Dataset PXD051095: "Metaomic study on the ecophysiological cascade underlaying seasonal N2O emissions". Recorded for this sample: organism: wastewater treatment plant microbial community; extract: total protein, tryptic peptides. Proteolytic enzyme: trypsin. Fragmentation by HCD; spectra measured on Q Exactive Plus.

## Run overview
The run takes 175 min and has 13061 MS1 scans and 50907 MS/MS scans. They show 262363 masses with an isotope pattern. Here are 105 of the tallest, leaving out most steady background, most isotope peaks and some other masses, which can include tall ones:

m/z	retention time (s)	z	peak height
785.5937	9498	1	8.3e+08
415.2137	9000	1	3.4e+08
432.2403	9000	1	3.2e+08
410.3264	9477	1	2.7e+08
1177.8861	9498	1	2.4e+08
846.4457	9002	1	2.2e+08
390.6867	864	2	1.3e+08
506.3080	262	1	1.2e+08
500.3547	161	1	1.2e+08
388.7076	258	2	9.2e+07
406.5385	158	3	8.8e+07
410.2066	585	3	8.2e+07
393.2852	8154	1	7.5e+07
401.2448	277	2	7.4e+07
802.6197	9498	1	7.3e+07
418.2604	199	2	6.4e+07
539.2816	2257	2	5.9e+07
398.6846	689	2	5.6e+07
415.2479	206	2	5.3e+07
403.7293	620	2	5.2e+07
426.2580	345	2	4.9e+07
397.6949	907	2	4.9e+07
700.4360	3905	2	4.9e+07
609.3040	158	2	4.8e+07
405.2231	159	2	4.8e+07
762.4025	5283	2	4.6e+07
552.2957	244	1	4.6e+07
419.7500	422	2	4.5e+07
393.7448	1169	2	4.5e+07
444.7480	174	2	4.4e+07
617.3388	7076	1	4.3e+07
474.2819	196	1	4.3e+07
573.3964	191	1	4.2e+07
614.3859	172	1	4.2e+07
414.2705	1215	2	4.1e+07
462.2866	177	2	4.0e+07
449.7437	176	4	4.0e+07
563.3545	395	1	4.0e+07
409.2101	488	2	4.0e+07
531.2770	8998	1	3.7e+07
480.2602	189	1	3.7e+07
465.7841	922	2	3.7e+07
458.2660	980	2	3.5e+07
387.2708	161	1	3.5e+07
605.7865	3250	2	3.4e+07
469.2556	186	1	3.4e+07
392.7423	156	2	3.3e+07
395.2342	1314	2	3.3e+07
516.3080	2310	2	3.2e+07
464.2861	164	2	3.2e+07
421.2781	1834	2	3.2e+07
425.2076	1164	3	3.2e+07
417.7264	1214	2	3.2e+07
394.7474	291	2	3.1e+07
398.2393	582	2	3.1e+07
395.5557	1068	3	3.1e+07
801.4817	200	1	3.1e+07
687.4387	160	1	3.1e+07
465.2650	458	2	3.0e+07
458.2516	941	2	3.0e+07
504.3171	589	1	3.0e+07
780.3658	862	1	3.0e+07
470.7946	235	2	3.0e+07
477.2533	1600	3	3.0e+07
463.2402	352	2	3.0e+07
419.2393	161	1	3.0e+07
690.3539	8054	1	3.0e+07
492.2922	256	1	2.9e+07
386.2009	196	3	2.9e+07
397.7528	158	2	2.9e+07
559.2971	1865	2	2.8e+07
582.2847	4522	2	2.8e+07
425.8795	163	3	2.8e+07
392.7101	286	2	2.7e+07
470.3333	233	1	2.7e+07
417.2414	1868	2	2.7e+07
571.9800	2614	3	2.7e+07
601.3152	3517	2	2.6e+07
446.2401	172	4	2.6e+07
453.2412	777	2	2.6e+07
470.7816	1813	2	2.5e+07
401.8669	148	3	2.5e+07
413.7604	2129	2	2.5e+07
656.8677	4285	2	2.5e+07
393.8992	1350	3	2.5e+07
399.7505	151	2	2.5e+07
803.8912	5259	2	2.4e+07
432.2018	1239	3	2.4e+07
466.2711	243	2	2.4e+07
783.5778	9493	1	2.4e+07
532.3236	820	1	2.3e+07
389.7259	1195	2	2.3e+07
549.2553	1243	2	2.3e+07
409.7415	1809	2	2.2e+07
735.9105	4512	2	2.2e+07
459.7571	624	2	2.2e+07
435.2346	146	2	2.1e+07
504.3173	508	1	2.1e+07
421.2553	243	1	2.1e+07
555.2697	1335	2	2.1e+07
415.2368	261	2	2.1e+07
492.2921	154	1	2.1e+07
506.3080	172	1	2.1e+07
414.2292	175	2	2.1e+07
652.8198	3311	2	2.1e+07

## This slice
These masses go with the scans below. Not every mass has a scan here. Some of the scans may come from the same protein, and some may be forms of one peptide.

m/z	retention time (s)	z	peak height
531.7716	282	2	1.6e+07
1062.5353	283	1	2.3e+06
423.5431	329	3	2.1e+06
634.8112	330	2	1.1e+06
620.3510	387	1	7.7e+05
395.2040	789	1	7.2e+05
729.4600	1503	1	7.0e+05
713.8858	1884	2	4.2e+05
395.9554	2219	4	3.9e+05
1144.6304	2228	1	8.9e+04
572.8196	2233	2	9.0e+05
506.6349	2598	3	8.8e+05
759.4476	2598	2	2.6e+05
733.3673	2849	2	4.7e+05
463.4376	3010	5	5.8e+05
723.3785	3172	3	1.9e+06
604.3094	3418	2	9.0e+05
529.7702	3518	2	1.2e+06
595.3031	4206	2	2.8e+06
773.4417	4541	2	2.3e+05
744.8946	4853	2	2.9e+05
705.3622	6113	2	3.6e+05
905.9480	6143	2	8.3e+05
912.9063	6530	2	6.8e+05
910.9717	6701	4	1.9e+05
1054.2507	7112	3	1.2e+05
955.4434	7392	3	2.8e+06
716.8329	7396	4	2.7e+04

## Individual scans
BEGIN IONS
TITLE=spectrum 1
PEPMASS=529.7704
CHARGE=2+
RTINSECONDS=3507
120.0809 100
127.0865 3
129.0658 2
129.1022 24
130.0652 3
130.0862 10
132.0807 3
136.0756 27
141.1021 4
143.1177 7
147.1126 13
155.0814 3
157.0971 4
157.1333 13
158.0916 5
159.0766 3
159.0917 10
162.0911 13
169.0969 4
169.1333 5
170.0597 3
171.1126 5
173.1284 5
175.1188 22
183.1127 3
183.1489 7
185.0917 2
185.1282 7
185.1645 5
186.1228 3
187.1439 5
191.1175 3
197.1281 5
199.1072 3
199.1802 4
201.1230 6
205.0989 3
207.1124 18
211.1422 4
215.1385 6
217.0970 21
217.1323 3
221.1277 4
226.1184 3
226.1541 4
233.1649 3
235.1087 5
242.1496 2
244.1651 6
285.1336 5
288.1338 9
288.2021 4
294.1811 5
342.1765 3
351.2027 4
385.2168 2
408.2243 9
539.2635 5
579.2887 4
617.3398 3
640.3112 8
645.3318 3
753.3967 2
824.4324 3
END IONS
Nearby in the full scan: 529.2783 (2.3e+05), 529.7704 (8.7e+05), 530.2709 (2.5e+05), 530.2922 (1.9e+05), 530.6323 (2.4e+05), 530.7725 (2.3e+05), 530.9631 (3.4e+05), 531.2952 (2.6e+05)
Best candidate: FSAITMGGFK
Chance of being right: 99%
From: Cold shock-like protein CspA (CRU78_01860, A0A6A7RR16, Candidatus Accumulibacter)
Assignments:
120.0809,F immonium
129.1022,y1-H2O
217.0970,b2-H2O
207.1124,a2
147.1126,y1
157.1333,AI-CO internal
130.0862,y1-NH3
288.1338,b3-H2O
408.2243,y4
640.3112,y6
185.1282,AI internal
215.1385,IT internal
197.1281,IT-H2O internal
235.1087,b2
294.1811,y2
539.2635,y5
187.1439,IT-CO internal
351.2027,y3
824.4324,y8
205.0989,GF internal
159.0766,SA internal
753.3967,y7

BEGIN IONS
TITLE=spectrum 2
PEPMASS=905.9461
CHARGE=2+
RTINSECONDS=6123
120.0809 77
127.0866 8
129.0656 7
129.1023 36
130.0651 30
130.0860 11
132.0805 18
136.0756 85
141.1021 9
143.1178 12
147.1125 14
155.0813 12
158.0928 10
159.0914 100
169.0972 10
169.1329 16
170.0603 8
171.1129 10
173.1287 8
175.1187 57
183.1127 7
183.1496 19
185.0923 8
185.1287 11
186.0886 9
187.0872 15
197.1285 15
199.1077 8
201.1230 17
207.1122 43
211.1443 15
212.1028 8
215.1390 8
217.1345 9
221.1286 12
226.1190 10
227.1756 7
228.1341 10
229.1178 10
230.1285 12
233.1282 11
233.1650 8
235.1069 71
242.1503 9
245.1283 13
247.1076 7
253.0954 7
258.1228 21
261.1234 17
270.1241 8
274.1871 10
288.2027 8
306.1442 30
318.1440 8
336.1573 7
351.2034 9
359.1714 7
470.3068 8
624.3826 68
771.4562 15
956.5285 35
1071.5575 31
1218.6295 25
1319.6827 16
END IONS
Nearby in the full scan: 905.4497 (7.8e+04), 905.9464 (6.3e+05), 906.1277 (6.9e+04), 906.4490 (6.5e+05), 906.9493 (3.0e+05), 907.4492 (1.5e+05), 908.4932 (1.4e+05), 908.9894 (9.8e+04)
Best candidate: YAAWTFN(+0.98)GQFPGPVVR
Chance of being right: 99%
From: Copper-containing nitrite reductase (NIDE2534, D8PG56, Nitrospira defluvii)
Assignments:
159.0914,W immonium
136.0756,Y immonium
120.0809,F immonium
235.1069,b2
624.3826,y6
175.1187,y1
207.1122,a2
956.5285,y9
1071.5575,y10
306.1442,b3
1218.6295,y11
258.1228,AW internal
169.1329,PV-CO internal
1319.6827,y12
771.4562,y7
197.1285,PV internal
245.1283,FP internal
230.1285,AW-CO internal
155.0813,PG internal
274.1871,y2
158.0928,y1-NH3
186.0886,GQ internal
217.1345,FP-CO internal
351.2034,PGPV internal
127.0866,PG-CO internal
470.3068,y4
359.1714,AWT internal

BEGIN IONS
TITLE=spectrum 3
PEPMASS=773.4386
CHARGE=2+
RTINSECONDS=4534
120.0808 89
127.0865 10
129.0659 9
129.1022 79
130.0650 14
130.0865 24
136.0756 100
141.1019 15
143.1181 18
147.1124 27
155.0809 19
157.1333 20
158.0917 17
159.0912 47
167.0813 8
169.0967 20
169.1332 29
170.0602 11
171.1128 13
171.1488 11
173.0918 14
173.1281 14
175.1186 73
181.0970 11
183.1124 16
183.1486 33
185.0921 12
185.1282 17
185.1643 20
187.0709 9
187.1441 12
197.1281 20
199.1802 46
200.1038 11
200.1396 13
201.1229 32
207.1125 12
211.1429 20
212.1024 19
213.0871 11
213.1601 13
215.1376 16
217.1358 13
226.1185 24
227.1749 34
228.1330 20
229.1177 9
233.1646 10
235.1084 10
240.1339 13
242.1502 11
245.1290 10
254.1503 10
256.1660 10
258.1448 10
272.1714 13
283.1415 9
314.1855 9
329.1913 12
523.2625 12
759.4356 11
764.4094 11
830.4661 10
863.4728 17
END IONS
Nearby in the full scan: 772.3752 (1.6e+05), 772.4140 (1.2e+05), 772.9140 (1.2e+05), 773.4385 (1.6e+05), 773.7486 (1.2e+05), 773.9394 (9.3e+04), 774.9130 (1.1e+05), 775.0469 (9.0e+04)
Best candidate: LLATGNLVQLGYGAR
Chance of being right: 90%
From: Cyanophycin synthase (ACCUM_1249, A0A5S4EJF0, Candidatus Accumulibacter)
Assignments:
136.0756,Y immonium
175.1186,y1
199.1802,a2
227.1749,b2
863.4728,y8
158.0917,y1-NH3
523.2625,y5
764.4094,y7

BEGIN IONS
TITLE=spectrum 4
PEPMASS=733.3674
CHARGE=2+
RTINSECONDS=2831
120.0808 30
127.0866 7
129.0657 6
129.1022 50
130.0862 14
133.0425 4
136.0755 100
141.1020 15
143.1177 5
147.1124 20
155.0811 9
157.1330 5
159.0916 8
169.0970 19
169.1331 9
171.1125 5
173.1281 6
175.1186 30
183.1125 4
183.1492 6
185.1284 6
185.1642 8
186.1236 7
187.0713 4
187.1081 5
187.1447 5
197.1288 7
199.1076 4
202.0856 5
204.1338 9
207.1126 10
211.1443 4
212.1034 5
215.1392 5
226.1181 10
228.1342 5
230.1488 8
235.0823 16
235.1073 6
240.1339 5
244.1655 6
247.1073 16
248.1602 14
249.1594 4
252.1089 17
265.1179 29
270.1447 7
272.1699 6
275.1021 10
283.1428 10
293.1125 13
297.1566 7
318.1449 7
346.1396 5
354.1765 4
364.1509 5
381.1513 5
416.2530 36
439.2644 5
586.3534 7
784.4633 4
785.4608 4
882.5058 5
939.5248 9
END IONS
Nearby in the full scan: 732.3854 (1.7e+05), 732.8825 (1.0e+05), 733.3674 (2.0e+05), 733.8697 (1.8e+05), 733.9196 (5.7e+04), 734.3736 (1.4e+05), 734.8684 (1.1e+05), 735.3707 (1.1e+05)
Best candidate: EYAYGPAQGLPATK
Chance of being right: 99%
From: HAD family hydrolase (CRU78_15970, A0A6A7RWS2, Candidatus Accumulibacter)
Assignments:
136.0755,Y immonium
129.1022,y1-H2O
416.2530,y4
265.1179,a2
147.1124,y1
130.0862,y1-NH3
248.1602,y2
293.1125,b2
226.1181,GPA internal
275.1021,b2-H2O
939.5248,y10
230.1488,y2-H2O
297.1566,PAQ internal
586.3534,y6
318.1449,YGP internal
270.1447,PAT internal
882.5058,y9
364.1509,b3
346.1396,b3-H2O
785.4608,y8
354.1765,GPAQ internal

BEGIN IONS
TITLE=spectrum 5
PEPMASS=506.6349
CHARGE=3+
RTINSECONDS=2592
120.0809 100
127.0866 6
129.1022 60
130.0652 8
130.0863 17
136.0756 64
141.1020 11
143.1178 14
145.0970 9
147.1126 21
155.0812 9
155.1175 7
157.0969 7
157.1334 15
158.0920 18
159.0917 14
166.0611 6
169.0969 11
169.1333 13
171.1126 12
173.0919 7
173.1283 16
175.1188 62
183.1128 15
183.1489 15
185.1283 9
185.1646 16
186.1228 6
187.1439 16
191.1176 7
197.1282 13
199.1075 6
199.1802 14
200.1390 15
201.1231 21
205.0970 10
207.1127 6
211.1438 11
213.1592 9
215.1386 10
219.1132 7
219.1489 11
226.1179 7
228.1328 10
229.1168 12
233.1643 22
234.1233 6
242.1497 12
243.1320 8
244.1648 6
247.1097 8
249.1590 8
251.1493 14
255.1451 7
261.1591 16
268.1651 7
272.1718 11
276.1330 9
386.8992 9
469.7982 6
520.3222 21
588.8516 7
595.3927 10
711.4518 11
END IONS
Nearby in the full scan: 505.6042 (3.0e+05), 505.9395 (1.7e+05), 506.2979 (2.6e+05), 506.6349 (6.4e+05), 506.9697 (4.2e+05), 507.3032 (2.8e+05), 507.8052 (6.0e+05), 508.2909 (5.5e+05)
Best candidate: IDLHTARPGIVIGR
Chance of being right: 90%
From: Small ribosomal subunit protein uS3 (rpsC, R4Z288, Candidatus Neomicrothrix)
Assignments:
175.1188,y1
201.1231,a2
520.3222,y10^2
158.0920,y1-NH3
229.1168,b2
711.4518,y7
588.8516,y11^2
469.7982,y9^2

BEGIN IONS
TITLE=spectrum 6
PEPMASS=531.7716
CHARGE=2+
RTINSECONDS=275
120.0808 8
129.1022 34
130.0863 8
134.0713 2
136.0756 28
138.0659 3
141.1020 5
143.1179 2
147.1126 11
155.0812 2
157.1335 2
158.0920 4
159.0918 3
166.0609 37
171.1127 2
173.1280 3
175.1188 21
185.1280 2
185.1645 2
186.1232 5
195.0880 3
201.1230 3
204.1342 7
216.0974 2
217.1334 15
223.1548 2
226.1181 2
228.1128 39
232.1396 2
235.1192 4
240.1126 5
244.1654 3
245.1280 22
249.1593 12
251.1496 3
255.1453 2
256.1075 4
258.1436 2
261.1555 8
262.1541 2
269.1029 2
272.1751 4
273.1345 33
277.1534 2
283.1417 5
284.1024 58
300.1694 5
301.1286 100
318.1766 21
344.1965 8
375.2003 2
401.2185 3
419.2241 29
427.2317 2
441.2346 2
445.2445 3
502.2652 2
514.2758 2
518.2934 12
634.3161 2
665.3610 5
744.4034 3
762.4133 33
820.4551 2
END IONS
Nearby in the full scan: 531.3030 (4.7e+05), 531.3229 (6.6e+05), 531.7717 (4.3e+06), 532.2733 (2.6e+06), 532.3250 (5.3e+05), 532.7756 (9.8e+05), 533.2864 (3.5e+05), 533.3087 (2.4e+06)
Best candidate: YHPFVTGGGK
Chance of being right: 99%
From: Copper-containing nitrite reductase (NIDE2534, D8PG56, Nitrospira defluvii)
Assignments:
301.1286,b2
129.1022,y1-H2O
762.4133,y8
273.1345,a2
419.2241,y5
136.0756,Y immonium
245.1280,PF internal
318.1766,y4
217.1334,PF-CO internal
518.2934,y6
147.1126,y1
120.0808,F immonium
130.0863,y1-NH3
261.1555,y3
344.1965,PFV internal
204.1342,y2
665.3610,y7
186.1232,y2-H2O
235.1192,HP internal
201.1230,VT internal
744.4034,y8-H2O
445.2445,PFVT internal
173.1280,VT-CO internal
502.2652,PFVTG internal
258.1436,VTG internal
441.2346,y9-H2O^2
216.0974,TGG internal

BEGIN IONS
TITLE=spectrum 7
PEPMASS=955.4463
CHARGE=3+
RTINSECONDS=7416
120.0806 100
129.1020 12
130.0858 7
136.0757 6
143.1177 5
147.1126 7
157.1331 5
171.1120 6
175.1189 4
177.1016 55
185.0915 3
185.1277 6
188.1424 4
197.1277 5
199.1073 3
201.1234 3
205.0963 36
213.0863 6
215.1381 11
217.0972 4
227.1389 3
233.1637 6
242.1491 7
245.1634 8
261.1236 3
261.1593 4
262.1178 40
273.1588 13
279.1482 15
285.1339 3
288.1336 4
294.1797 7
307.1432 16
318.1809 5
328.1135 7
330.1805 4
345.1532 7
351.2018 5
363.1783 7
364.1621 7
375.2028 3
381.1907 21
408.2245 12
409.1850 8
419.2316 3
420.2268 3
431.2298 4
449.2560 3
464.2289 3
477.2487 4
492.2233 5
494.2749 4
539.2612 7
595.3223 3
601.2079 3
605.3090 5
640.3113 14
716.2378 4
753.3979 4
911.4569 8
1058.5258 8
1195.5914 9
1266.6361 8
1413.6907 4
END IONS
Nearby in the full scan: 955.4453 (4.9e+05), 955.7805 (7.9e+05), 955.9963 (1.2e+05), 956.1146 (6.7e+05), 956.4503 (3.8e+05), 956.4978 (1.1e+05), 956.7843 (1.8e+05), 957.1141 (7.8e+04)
Compared with scan 1, the neutral mass is about 1805.79 Da heavier. Recurring here: scan 1's y1, y2, y3, y4, y5, y6 and y7.
Best candidate: GFGFITPDDGSEDLFAHFSAITMGGFK
Chance of being right: 99%
From: Cold shock-like protein CspA (CRU78_01860, A0A6A7RR16, Candidatus Accumulibacter)
Assignments:
120.0806,F immonium
177.1016,a2
262.1178,b3
205.0963,b2
381.1907,a4
640.3113,y6
129.1020,y1-H2O
408.2245,y4
215.1381,IT internal
1195.5914,y11
911.4569,y9
1266.6361,y12
1058.5258,y10
409.1850,b4
147.1126,y1
328.1135,PDD internal
130.0858,y1-NH3
539.2612,y5
294.1797,y2
185.1277,AI internal
233.1637,FI-CO internal
171.1120,TP-CO internal
213.0863,PD internal
605.3090,b6-H2O
197.1277,IT-H2O internal
351.2018,y3
318.1809,GFI internal
157.1331,AI-CO internal
753.3979,y7
261.1593,FI internal
1413.6907,y13
199.1073,TP internal
285.1339,HF internal
185.0915,PD-CO internal
601.2079,PDDGSE internal

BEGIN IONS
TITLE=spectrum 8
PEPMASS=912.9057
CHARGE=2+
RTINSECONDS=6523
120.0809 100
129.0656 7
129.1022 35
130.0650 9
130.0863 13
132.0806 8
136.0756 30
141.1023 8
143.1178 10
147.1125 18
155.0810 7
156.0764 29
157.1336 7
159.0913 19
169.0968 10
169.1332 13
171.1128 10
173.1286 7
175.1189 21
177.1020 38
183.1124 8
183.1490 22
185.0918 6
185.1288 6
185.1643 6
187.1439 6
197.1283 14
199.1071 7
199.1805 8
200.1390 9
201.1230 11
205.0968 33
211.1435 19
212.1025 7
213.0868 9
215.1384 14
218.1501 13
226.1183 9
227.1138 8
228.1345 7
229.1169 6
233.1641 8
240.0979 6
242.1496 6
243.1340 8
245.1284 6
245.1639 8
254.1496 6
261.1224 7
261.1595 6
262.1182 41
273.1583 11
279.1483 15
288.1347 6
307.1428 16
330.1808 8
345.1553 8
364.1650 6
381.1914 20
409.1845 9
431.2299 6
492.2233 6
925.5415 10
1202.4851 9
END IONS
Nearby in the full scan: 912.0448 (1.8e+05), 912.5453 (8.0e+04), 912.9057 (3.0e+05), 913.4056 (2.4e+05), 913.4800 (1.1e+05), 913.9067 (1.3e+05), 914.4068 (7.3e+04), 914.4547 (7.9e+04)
Compared with scan 7, this peptide measures about 1039.52 Da lighter. Shared peaks include scan 7's b2, b3 and b4. Shifted by that mass: that scan's y11 to 156.0764 (y1 here), y12 to 227.1138 (y2 here).
Best candidate: GFGFITPDDGSEDLFAH
Chance of being right: 60%
Alternative assignments: anything else (confidence 40%)
From: Cold shock-like protein CspA (CRU78_01860, A0A6A7RR16, Candidatus Accumulibacter), if the peptide is right
Assignments:
120.0809,F immonium
262.1182,b3
177.1020,a2
205.0968,b2
156.0764,y1
381.1914,a4
409.1845,b4
1202.4851,y11
227.1138,y2

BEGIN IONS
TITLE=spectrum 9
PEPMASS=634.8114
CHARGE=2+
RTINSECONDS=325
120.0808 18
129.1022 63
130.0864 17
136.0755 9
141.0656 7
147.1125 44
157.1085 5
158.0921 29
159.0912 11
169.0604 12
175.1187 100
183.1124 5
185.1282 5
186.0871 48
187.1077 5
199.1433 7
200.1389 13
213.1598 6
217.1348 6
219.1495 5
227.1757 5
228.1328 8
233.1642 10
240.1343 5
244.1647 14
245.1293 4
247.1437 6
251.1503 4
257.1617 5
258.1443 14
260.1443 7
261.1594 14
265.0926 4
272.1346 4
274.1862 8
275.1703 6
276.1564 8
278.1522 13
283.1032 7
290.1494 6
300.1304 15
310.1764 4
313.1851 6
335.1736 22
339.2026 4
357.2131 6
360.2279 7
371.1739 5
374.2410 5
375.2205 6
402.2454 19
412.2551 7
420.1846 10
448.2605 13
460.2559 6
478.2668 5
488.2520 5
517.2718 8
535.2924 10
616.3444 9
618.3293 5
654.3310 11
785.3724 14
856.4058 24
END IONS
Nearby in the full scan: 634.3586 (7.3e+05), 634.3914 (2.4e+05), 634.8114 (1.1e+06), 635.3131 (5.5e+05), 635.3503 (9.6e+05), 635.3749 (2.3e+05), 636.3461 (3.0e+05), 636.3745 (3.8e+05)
Best candidate: NANIAMHDQVR
Chance of being right: 99%
From: Small ribosomal subunit protein uS8 (rpsH, R4Z6S3, Candidatus Neomicrothrix)
Assignments:
175.1187,y1
186.0871,b2
158.0921,a2
856.4058,y7
402.2454,y3
300.1304,b3
785.3724,y6
169.0604,b2-NH3
654.3310,y5
517.2718,y4
274.1862,y2
283.1032,b3-NH3
157.1085,y1-H2O
257.1617,y2-NH3
272.1346,a3

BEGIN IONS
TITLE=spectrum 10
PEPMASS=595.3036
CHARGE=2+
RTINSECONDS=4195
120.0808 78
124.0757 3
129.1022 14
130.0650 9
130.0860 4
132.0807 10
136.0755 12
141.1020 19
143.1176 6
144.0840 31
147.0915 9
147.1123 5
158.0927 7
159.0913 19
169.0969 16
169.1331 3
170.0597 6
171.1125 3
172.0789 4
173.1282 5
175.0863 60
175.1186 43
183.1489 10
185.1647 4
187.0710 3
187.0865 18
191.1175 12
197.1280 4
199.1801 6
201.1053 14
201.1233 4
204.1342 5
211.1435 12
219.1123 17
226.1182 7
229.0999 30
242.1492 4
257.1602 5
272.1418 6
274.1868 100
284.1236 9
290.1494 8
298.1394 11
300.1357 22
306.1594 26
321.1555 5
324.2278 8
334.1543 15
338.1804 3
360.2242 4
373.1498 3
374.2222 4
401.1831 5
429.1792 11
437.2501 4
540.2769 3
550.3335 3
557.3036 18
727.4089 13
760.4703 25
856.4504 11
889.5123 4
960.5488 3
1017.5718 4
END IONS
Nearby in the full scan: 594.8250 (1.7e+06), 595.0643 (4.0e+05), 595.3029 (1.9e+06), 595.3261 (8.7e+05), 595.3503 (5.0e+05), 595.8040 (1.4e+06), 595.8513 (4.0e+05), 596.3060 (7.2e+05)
Best candidate: FWEGLPADVR
Chance of being right: 98%
From: C4-dicarboxylate-binding periplasmic protein (dctP, A0A084Y6G2, Candidatus Accumulibacter)
Assignments:
274.1868,y2
120.0808,F immonium
175.1186,y1
306.1594,a2
159.0913,W immonium
557.3036,y5
334.1543,b2
727.4089,y7
856.4504,y8
284.1236,PAD internal
158.0927,y1-NH3
257.1602,y2-NH3
540.2769,y5-NH3
373.1498,WEG internal

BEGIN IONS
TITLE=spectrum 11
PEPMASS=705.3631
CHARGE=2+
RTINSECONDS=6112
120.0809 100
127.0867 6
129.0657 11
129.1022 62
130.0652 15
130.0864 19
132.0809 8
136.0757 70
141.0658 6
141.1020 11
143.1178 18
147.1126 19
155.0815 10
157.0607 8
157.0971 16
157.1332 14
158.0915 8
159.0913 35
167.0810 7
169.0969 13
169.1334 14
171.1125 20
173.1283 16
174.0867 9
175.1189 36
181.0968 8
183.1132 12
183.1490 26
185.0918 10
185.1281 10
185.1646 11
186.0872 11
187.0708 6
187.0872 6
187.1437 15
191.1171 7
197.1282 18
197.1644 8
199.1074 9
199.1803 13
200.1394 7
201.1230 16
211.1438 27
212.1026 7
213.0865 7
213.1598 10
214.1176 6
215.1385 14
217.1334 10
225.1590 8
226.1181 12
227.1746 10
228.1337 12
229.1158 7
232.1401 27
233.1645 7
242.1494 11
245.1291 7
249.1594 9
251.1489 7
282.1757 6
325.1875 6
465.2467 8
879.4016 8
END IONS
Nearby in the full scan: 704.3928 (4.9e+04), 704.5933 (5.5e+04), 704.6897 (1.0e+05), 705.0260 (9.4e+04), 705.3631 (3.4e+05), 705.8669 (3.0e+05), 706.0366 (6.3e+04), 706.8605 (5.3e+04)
Best candidate: GVVGLAFWDNGFK
Chance of being right: 90%
From: C4-dicarboxylate-binding periplasmic protein (dctP, A0A084Y6G2, Candidatus Accumulibacter)
Assignments:
120.0809,F immonium
129.1022,a2
159.0913,W immonium
130.0864,y1-NH3
147.1126,y1
157.0971,b2
242.1494,GLA internal
465.2467,y4

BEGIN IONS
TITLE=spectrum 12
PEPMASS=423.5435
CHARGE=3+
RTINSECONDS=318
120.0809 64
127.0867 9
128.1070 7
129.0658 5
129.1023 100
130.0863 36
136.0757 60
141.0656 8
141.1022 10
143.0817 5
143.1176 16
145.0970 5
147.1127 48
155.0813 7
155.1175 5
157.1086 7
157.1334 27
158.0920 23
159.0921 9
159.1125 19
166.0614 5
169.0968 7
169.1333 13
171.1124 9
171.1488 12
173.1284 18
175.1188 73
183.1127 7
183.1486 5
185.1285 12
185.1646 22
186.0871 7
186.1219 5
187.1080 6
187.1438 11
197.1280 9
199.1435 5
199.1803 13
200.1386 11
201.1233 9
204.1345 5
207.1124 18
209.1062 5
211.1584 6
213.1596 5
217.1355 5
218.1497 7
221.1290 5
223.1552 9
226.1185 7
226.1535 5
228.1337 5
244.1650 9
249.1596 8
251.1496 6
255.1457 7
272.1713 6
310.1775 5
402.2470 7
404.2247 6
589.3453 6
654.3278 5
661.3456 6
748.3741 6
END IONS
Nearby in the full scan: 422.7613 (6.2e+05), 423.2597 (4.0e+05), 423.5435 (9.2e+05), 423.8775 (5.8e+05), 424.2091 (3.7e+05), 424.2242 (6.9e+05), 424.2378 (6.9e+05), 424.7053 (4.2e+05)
Same neutral mass as scan 9, in a different charge state and at about the same time. Recurring here: that scan's b2, y1, y3 and y5.
Best candidate: NANIAMHDQVR
Chance of being right: 90%
From: Small ribosomal subunit protein uS8 (rpsH, R4Z6S3, Candidatus Neomicrothrix)
Assignments:
175.1188,y1
158.0920,a2
186.0871,b2
157.1086,y1-H2O
402.2470,y3
654.3278,y5

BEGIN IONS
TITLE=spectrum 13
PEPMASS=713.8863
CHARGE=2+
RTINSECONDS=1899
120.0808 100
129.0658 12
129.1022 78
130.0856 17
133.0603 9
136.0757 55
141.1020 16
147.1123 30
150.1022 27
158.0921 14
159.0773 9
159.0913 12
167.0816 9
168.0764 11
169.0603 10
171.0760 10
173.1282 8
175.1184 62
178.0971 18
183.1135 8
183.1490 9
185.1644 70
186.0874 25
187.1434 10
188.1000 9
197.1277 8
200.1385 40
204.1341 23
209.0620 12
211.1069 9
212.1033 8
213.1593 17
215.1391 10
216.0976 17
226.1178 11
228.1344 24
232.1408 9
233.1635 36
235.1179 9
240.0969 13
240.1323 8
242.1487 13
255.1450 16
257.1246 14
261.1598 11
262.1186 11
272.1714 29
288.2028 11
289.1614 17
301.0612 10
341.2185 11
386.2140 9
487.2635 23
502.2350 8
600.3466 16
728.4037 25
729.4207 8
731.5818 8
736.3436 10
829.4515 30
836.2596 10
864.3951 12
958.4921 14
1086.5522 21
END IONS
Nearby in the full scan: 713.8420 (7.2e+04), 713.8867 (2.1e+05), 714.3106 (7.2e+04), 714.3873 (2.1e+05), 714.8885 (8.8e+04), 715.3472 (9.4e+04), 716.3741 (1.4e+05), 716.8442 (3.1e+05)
Best candidate: LVQGAETGAITNPR
Chance of being right: 99%
From: Dihydroxy-acid dehydratase (ilvD, R4Z228, Candidatus Neomicrothrix)
Assignments:
185.1644,a2
175.1184,y1
829.4515,y8
272.1714,y2
728.4037,y7
487.2635,y4
1086.5522,y11
213.1593,b2
600.3466,y5
255.1450,y2-NH3
158.0921,y1-NH3
958.4921,y9
257.1246,QGA internal
242.1487,GAI internal
341.2185,b3
386.2140,y3

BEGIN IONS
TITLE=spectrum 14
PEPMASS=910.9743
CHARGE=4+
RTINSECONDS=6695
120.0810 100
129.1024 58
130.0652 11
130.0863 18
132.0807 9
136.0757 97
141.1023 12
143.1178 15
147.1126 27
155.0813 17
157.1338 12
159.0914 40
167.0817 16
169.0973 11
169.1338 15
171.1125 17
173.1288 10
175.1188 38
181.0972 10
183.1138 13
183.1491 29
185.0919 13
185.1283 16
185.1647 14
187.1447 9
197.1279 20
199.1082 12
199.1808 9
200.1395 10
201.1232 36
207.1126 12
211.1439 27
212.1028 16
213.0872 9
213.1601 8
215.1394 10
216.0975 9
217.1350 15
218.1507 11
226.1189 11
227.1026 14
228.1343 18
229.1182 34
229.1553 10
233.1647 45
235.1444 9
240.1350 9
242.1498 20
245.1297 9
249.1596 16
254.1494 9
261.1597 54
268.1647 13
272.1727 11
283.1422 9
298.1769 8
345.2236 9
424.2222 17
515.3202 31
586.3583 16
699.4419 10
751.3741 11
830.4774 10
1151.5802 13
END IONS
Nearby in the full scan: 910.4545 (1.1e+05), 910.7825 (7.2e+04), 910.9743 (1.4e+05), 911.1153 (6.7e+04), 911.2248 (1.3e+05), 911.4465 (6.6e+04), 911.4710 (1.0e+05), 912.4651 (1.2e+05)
Best candidate: VEVYANSTLYKDKEEMEALQLGAVQMLAPSLAK as its M+1 isotope
Chance of being right: 55%
Alternative assignments: anything else (confidence 45%)
From: C4-dicarboxylate-binding periplasmic protein (dctP, A0A084Y6G2, Candidatus Accumulibacter), if the peptide is right
Assignments:
136.0757,Y immonium
129.1024,y1-H2O
201.1232,a2
229.1182,b2
515.3202,y5
147.1126,y1
242.1498,LGA internal
228.1343,GAV internal
130.0863,y1-NH3
249.1596,y5-H2O^2
586.3583,y6
218.1507,y2
200.1395,y2-H2O
699.4419,y7
830.4774,y8
298.1769,PSL internal

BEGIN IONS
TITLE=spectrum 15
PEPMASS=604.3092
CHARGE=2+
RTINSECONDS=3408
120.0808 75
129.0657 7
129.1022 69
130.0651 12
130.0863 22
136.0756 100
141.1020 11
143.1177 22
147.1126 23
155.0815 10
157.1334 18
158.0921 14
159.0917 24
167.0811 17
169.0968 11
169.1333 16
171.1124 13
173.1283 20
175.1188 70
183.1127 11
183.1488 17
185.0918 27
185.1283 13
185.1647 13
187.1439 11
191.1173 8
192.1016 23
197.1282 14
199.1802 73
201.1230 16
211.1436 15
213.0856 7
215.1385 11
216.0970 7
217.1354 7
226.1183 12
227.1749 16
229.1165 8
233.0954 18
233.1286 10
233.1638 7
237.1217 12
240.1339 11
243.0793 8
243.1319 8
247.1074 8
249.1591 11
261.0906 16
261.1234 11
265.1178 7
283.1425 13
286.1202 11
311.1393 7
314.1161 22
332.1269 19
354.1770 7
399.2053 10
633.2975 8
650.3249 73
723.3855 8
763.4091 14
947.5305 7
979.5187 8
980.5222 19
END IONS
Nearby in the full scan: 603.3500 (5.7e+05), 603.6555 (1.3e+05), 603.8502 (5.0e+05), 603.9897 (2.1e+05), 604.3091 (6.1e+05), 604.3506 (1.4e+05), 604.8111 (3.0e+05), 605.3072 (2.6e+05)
Best candidate: EMALLPYTNR
Chance of being right: 99%
From: Small ribosomal subunit protein bS18 (rpsR, R4YW08, Candidatus Neomicrothrix)
Assignments:
136.0756,Y immonium
650.3249,y5
175.1188,y1
314.1161,b3-H2O
332.1269,b3
233.0954,a2
261.0906,b2
763.4091,y6
158.0921,y1-NH3
633.2975,y5-NH3
243.0793,b2-H2O
947.5305,y8

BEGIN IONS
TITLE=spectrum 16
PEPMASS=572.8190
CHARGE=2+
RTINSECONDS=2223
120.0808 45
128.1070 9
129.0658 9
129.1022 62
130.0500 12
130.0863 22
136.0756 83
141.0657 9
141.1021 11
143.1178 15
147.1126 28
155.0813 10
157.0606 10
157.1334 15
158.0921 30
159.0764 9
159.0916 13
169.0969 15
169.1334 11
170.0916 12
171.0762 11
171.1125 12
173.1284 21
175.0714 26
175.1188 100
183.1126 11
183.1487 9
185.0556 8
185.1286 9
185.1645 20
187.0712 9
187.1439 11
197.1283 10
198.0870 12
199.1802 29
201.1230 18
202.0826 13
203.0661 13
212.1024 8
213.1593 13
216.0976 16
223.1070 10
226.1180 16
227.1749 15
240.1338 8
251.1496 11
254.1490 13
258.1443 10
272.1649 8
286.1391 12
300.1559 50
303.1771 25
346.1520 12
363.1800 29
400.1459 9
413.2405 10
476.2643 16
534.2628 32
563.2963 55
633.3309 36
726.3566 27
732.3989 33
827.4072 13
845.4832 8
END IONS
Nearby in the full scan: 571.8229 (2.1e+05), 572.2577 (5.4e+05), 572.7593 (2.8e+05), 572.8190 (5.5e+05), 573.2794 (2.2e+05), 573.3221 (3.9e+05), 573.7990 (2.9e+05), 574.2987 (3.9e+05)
Best candidate: ADLLVVGTSNR
Chance of being right: 99%
From: Nucleotide-binding universal stress protein, UspA family (SAMN06297164_0571, A0A286A3S2, Nitrosomonas ureae)
Assignments:
175.1188,y1
300.1559,b3
633.3309,y6
732.3989,y7
534.2628,y5
158.0921,y1-NH3
258.1443,VGT internal
413.2405,b4
187.0712,b2
159.0764,a2
240.1338,VGT-H2O internal
845.4832,y8

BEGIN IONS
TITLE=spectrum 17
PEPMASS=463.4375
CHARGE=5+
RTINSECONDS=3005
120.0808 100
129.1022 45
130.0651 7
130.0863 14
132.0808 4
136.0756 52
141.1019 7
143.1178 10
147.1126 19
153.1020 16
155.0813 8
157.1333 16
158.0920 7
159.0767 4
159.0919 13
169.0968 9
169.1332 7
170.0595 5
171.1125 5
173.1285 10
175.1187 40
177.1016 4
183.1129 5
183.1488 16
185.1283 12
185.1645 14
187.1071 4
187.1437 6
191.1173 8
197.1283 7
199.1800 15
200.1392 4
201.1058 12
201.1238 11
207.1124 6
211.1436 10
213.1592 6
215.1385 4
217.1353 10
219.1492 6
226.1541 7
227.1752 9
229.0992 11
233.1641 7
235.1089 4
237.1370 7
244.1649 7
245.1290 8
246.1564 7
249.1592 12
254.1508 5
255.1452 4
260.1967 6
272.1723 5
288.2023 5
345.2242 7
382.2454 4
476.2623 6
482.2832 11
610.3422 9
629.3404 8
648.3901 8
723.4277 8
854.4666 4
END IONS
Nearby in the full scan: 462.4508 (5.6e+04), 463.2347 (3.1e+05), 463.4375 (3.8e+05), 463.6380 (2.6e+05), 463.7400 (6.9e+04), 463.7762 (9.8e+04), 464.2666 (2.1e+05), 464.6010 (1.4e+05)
Best candidate: KPGVFFYHC(+57.02)GAPPMIQHVAR as its M+1 isotope
Chance of being right: 99%
From: Copper-containing nitrite reductase (NIDE2534, D8PG56, Nitrospira defluvii)
Assignments:
120.0808,F immonium
136.0756,Y immonium
175.1187,y1
482.2832,y4
610.3422,y5
723.4277,y6
345.2242,y3
246.1564,y2
226.1541,b2
158.0920,y1-NH3
476.2623,y8^2
183.1129,b4-NH3^2
254.1508,PGV internal
382.2454,b4
854.4666,y7

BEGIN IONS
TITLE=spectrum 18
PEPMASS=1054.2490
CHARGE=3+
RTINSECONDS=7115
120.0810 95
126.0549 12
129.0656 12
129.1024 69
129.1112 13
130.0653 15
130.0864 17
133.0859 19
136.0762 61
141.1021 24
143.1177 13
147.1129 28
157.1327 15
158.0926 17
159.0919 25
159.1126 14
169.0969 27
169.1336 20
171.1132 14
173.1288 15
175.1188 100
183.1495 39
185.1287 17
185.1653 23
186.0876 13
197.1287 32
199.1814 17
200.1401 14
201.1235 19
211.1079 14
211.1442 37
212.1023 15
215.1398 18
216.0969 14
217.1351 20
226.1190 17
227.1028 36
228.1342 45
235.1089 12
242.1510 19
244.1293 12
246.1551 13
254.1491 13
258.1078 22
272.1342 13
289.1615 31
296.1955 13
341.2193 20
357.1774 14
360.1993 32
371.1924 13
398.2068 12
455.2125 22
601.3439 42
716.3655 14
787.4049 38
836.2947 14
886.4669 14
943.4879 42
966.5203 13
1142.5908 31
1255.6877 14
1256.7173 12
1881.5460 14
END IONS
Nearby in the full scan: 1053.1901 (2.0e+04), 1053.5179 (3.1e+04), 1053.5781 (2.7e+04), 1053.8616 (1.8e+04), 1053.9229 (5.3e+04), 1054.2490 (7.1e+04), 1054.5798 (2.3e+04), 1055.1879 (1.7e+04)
Best candidate: VQLNIQEIKQPELDAALIAQGVADQLANR as its M+2 isotope
Chance of being right: 85%
Alternative assignments: anything else (confidence 15%)
From: Small ribosomal subunit protein uS3 (rpsC, R4Z288, Candidatus Neomicrothrix)
Assignments:
175.1188,y1
228.1342,b2
943.4879,y9
601.3439,y5
787.4049,y7
360.1993,y3
1142.5908,y11
289.1615,y2
258.1078,DAA internal
455.2125,PELD internal
341.2193,b3
158.0926,y1-NH3
357.1774,DQL internal
1255.6877,y12
200.1401,a2
716.3655,y6
211.1079,b2-NH3
886.4669,y8
272.1342,y2-NH3
371.1924,IQE internal

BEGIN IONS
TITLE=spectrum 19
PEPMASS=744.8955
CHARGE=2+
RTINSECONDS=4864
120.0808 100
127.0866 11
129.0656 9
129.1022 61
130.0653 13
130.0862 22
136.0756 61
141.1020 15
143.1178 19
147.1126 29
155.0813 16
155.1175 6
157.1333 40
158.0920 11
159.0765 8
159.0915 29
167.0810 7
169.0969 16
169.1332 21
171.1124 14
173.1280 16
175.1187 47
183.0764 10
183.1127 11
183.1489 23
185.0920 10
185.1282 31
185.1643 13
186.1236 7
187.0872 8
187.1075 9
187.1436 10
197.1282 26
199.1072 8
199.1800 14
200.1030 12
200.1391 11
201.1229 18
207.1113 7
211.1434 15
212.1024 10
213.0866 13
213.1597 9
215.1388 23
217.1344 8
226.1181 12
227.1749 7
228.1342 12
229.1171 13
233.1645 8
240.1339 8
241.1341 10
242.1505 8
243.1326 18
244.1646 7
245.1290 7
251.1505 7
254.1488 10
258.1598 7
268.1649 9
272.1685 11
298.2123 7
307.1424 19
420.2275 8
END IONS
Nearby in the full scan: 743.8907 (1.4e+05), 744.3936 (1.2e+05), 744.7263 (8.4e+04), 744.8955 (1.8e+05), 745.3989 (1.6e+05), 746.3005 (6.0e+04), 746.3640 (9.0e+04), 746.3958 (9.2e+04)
Best candidate: AILEEAGIGDVLC(+57.02)K as its M+1 isotope
Chance of being right: 30%
Alternative assignments: anything else (confidence 70%)
From: Small ribosomal subunit protein uS5 (rpsE, R4Z1I9, Candidatus Neomicrothrix), if the peptide is right
Assignments:
129.1022,y1-H2O
157.1333,a2
185.1282,b2
147.1126,y1
130.0862,y1-NH3
307.1424,y2
420.2275,y3
298.2123,b3

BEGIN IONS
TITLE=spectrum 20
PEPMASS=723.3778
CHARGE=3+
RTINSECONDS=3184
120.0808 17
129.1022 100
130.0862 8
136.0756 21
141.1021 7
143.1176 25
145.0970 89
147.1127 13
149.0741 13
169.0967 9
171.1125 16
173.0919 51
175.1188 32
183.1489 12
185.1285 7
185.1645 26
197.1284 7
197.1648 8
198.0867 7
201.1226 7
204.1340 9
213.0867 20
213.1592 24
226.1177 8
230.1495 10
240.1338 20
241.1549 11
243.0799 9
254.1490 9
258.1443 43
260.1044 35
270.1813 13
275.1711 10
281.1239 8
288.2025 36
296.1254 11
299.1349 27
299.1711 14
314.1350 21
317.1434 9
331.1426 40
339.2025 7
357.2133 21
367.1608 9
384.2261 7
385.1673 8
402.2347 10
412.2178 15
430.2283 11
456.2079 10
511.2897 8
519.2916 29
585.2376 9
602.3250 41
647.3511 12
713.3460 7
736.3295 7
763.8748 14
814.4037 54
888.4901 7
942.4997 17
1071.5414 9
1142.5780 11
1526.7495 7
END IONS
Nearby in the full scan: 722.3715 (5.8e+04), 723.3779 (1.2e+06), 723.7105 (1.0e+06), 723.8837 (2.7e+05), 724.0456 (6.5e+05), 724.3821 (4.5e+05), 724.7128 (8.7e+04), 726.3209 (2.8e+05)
Best candidate: TASGIVIPDTAAEKPDQGEIR
Chance of being right: 75%
Alternative assignments: TASGIVIPDAATEKPDQGEIR (confidence 15%)
The evidence is split between these peptides.
Assignments for the leading candidate:
145.0970,a2
814.4037,y7
173.0919,b2
258.1443,SGI internal
602.3250,y5
288.2025,y2
175.1188,y1
299.1349,b4-H2O
357.2133,SGIV internal
314.1350,PDT internal
240.1338,SGI-H2O internal
942.4997,y8
412.2178,b5-H2O
763.8748,y14^2
270.1813,GIV internal
430.2283,b5
296.1254,PDT-H2O internal
1142.5780,y10
456.2079,PDTAA internal
402.2347,a5
317.1434,b4
1071.5414,y9
511.2897,b6-H2O
1526.7495,y14

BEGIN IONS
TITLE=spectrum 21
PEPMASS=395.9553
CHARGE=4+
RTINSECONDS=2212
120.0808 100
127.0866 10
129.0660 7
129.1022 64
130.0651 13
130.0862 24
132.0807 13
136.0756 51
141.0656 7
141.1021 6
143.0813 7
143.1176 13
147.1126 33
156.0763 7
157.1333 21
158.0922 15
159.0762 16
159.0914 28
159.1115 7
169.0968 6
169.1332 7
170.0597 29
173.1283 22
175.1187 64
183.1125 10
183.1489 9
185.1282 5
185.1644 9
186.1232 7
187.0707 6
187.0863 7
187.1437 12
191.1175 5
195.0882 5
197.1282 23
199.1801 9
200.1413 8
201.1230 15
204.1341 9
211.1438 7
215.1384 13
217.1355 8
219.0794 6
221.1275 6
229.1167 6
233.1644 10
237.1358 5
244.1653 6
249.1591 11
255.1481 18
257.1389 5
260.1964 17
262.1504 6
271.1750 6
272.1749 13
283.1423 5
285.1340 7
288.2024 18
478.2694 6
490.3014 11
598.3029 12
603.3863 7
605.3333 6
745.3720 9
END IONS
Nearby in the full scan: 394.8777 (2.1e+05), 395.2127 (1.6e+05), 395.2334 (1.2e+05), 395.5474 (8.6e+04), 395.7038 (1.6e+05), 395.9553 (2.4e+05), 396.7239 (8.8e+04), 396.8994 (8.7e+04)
Best candidate: ELLDAGVHFGHQTR as its M+1 isotope
Chance of being right: 35%
Alternative assignments: anything else (confidence 65%)
From: Small ribosomal subunit protein uS2 (rpsB, R4Z428, Candidatus Neomicrothrix), if the peptide is right
Assignments:
120.0808,F immonium
175.1187,y1
158.0922,y1-NH3
215.1384,a2
598.3029,y5
745.3720,y6

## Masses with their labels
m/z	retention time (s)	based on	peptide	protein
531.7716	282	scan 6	YHPFVTGGGK	Copper-containing nitrite reductase (D8PG56)
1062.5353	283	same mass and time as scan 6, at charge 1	YHPFVTGGGK	Copper-containing nitrite reductase (D8PG56)
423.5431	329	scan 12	NANIAMHDQVR	rpsH
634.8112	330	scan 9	NANIAMHDQVR	rpsH
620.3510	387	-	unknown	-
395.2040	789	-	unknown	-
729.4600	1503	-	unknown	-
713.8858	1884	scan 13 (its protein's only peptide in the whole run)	LVQGAETGAITNPR	ilvD (rests on one peptide)
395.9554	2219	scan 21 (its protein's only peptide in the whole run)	ELLDAGVHFGHQTR as its M+1 isotope (only a guess)	rpsB, if the peptide is right (rests on one peptide)
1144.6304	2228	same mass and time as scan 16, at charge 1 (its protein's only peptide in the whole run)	ADLLVVGTSNR	Nucleotide-binding universal stress protein, UspA family (A0A286A3S2) (rests on one peptide)
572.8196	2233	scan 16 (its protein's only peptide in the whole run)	ADLLVVGTSNR	Nucleotide-binding universal stress protein, UspA family (A0A286A3S2) (rests on one peptide)
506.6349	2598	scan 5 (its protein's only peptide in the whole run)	IDLHTARPGIVIGR	rpsC (rests on one peptide)
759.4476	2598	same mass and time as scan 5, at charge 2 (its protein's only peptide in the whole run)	IDLHTARPGIVIGR	rpsC (rests on one peptide)
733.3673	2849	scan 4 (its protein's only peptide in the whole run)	EYAYGPAQGLPATK	HAD family hydrolase (A0A6A7RWS2) (rests on one peptide)
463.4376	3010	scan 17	KPGVFFYHC(+57.02)GAPPMIQHVAR as its M+1 isotope	Copper-containing nitrite reductase (D8PG56)
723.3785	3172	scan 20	TASGIVIPDTAAEKPDQGEIR (uncertain)	-
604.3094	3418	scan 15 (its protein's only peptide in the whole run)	EMALLPYTNR	rpsR (rests on one peptide)
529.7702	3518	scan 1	FSAITMGGFK	Cold shock-like protein CspA (A0A6A7RR16)
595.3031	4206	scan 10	FWEGLPADVR	dctP
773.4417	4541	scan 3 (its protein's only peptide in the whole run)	LLATGNLVQLGYGAR	Cyanophycin synthase (A0A5S4EJF0) (rests on one peptide)
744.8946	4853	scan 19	AILEEAGIGDVLC(+57.02)K as its M+1 isotope (only a guess)	rpsE, if the peptide is right
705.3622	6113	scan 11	GVVGLAFWDNGFK	dctP
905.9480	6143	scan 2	YAAWTFN(+0.98)GQFPGPVVR	Copper-containing nitrite reductase (D8PG56)
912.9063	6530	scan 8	GFGFITPDDGSEDLFAH (uncertain)	Cold shock-like protein CspA (A0A6A7RR16), if the peptide is right
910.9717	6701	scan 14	VEVYANSTLYKDKEEMEALQLGAVQMLAPSLAK as its M+1 isotope (uncertain)	dctP, if the peptide is right
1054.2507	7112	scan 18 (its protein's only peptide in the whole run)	VQLNIQEIKQPELDAALIAQGVADQLANR as its M+2 isotope	rpsC (rests on one peptide)
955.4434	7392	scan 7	GFGFITPDDGSEDLFAHFSAITMGGFK	Cold shock-like protein CspA (A0A6A7RR16)
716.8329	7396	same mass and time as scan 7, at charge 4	GFGFITPDDGSEDLFAHFSAITMGGFK	Cold shock-like protein CspA (A0A6A7RR16)

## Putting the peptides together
- Scans 1 and 7: 2 peptides of Cold shock-like protein CspA (CRU78_01860, A0A6A7RR16, Candidatus Accumulibacter). These scans cover residues 14-40 of its 67 residues. Scan 8 may belong here too.
- Scans 2, 6 and 17: 3 peptides of Copper-containing nitrite reductase (NIDE2534, D8PG56, Nitrospira defluvii). These scans cover residues 60-75, 128-147 and 204-213 of its 323 residues.
- Scans 5 and 18: 2 peptides of Small ribosomal subunit protein uS3 (rpsC, R4Z288, Candidatus Neomicrothrix). These scans cover residues 66-79 and 100-128 of its 301 residues.
- Scans 10 and 11: 2 peptides of C4-dicarboxylate-binding periplasmic protein (dctP, A0A084Y6G2, Candidatus Accumulibacter). These scans cover residues 139-151 and 246-255 of its 337 residues. Scan 14 may belong here too.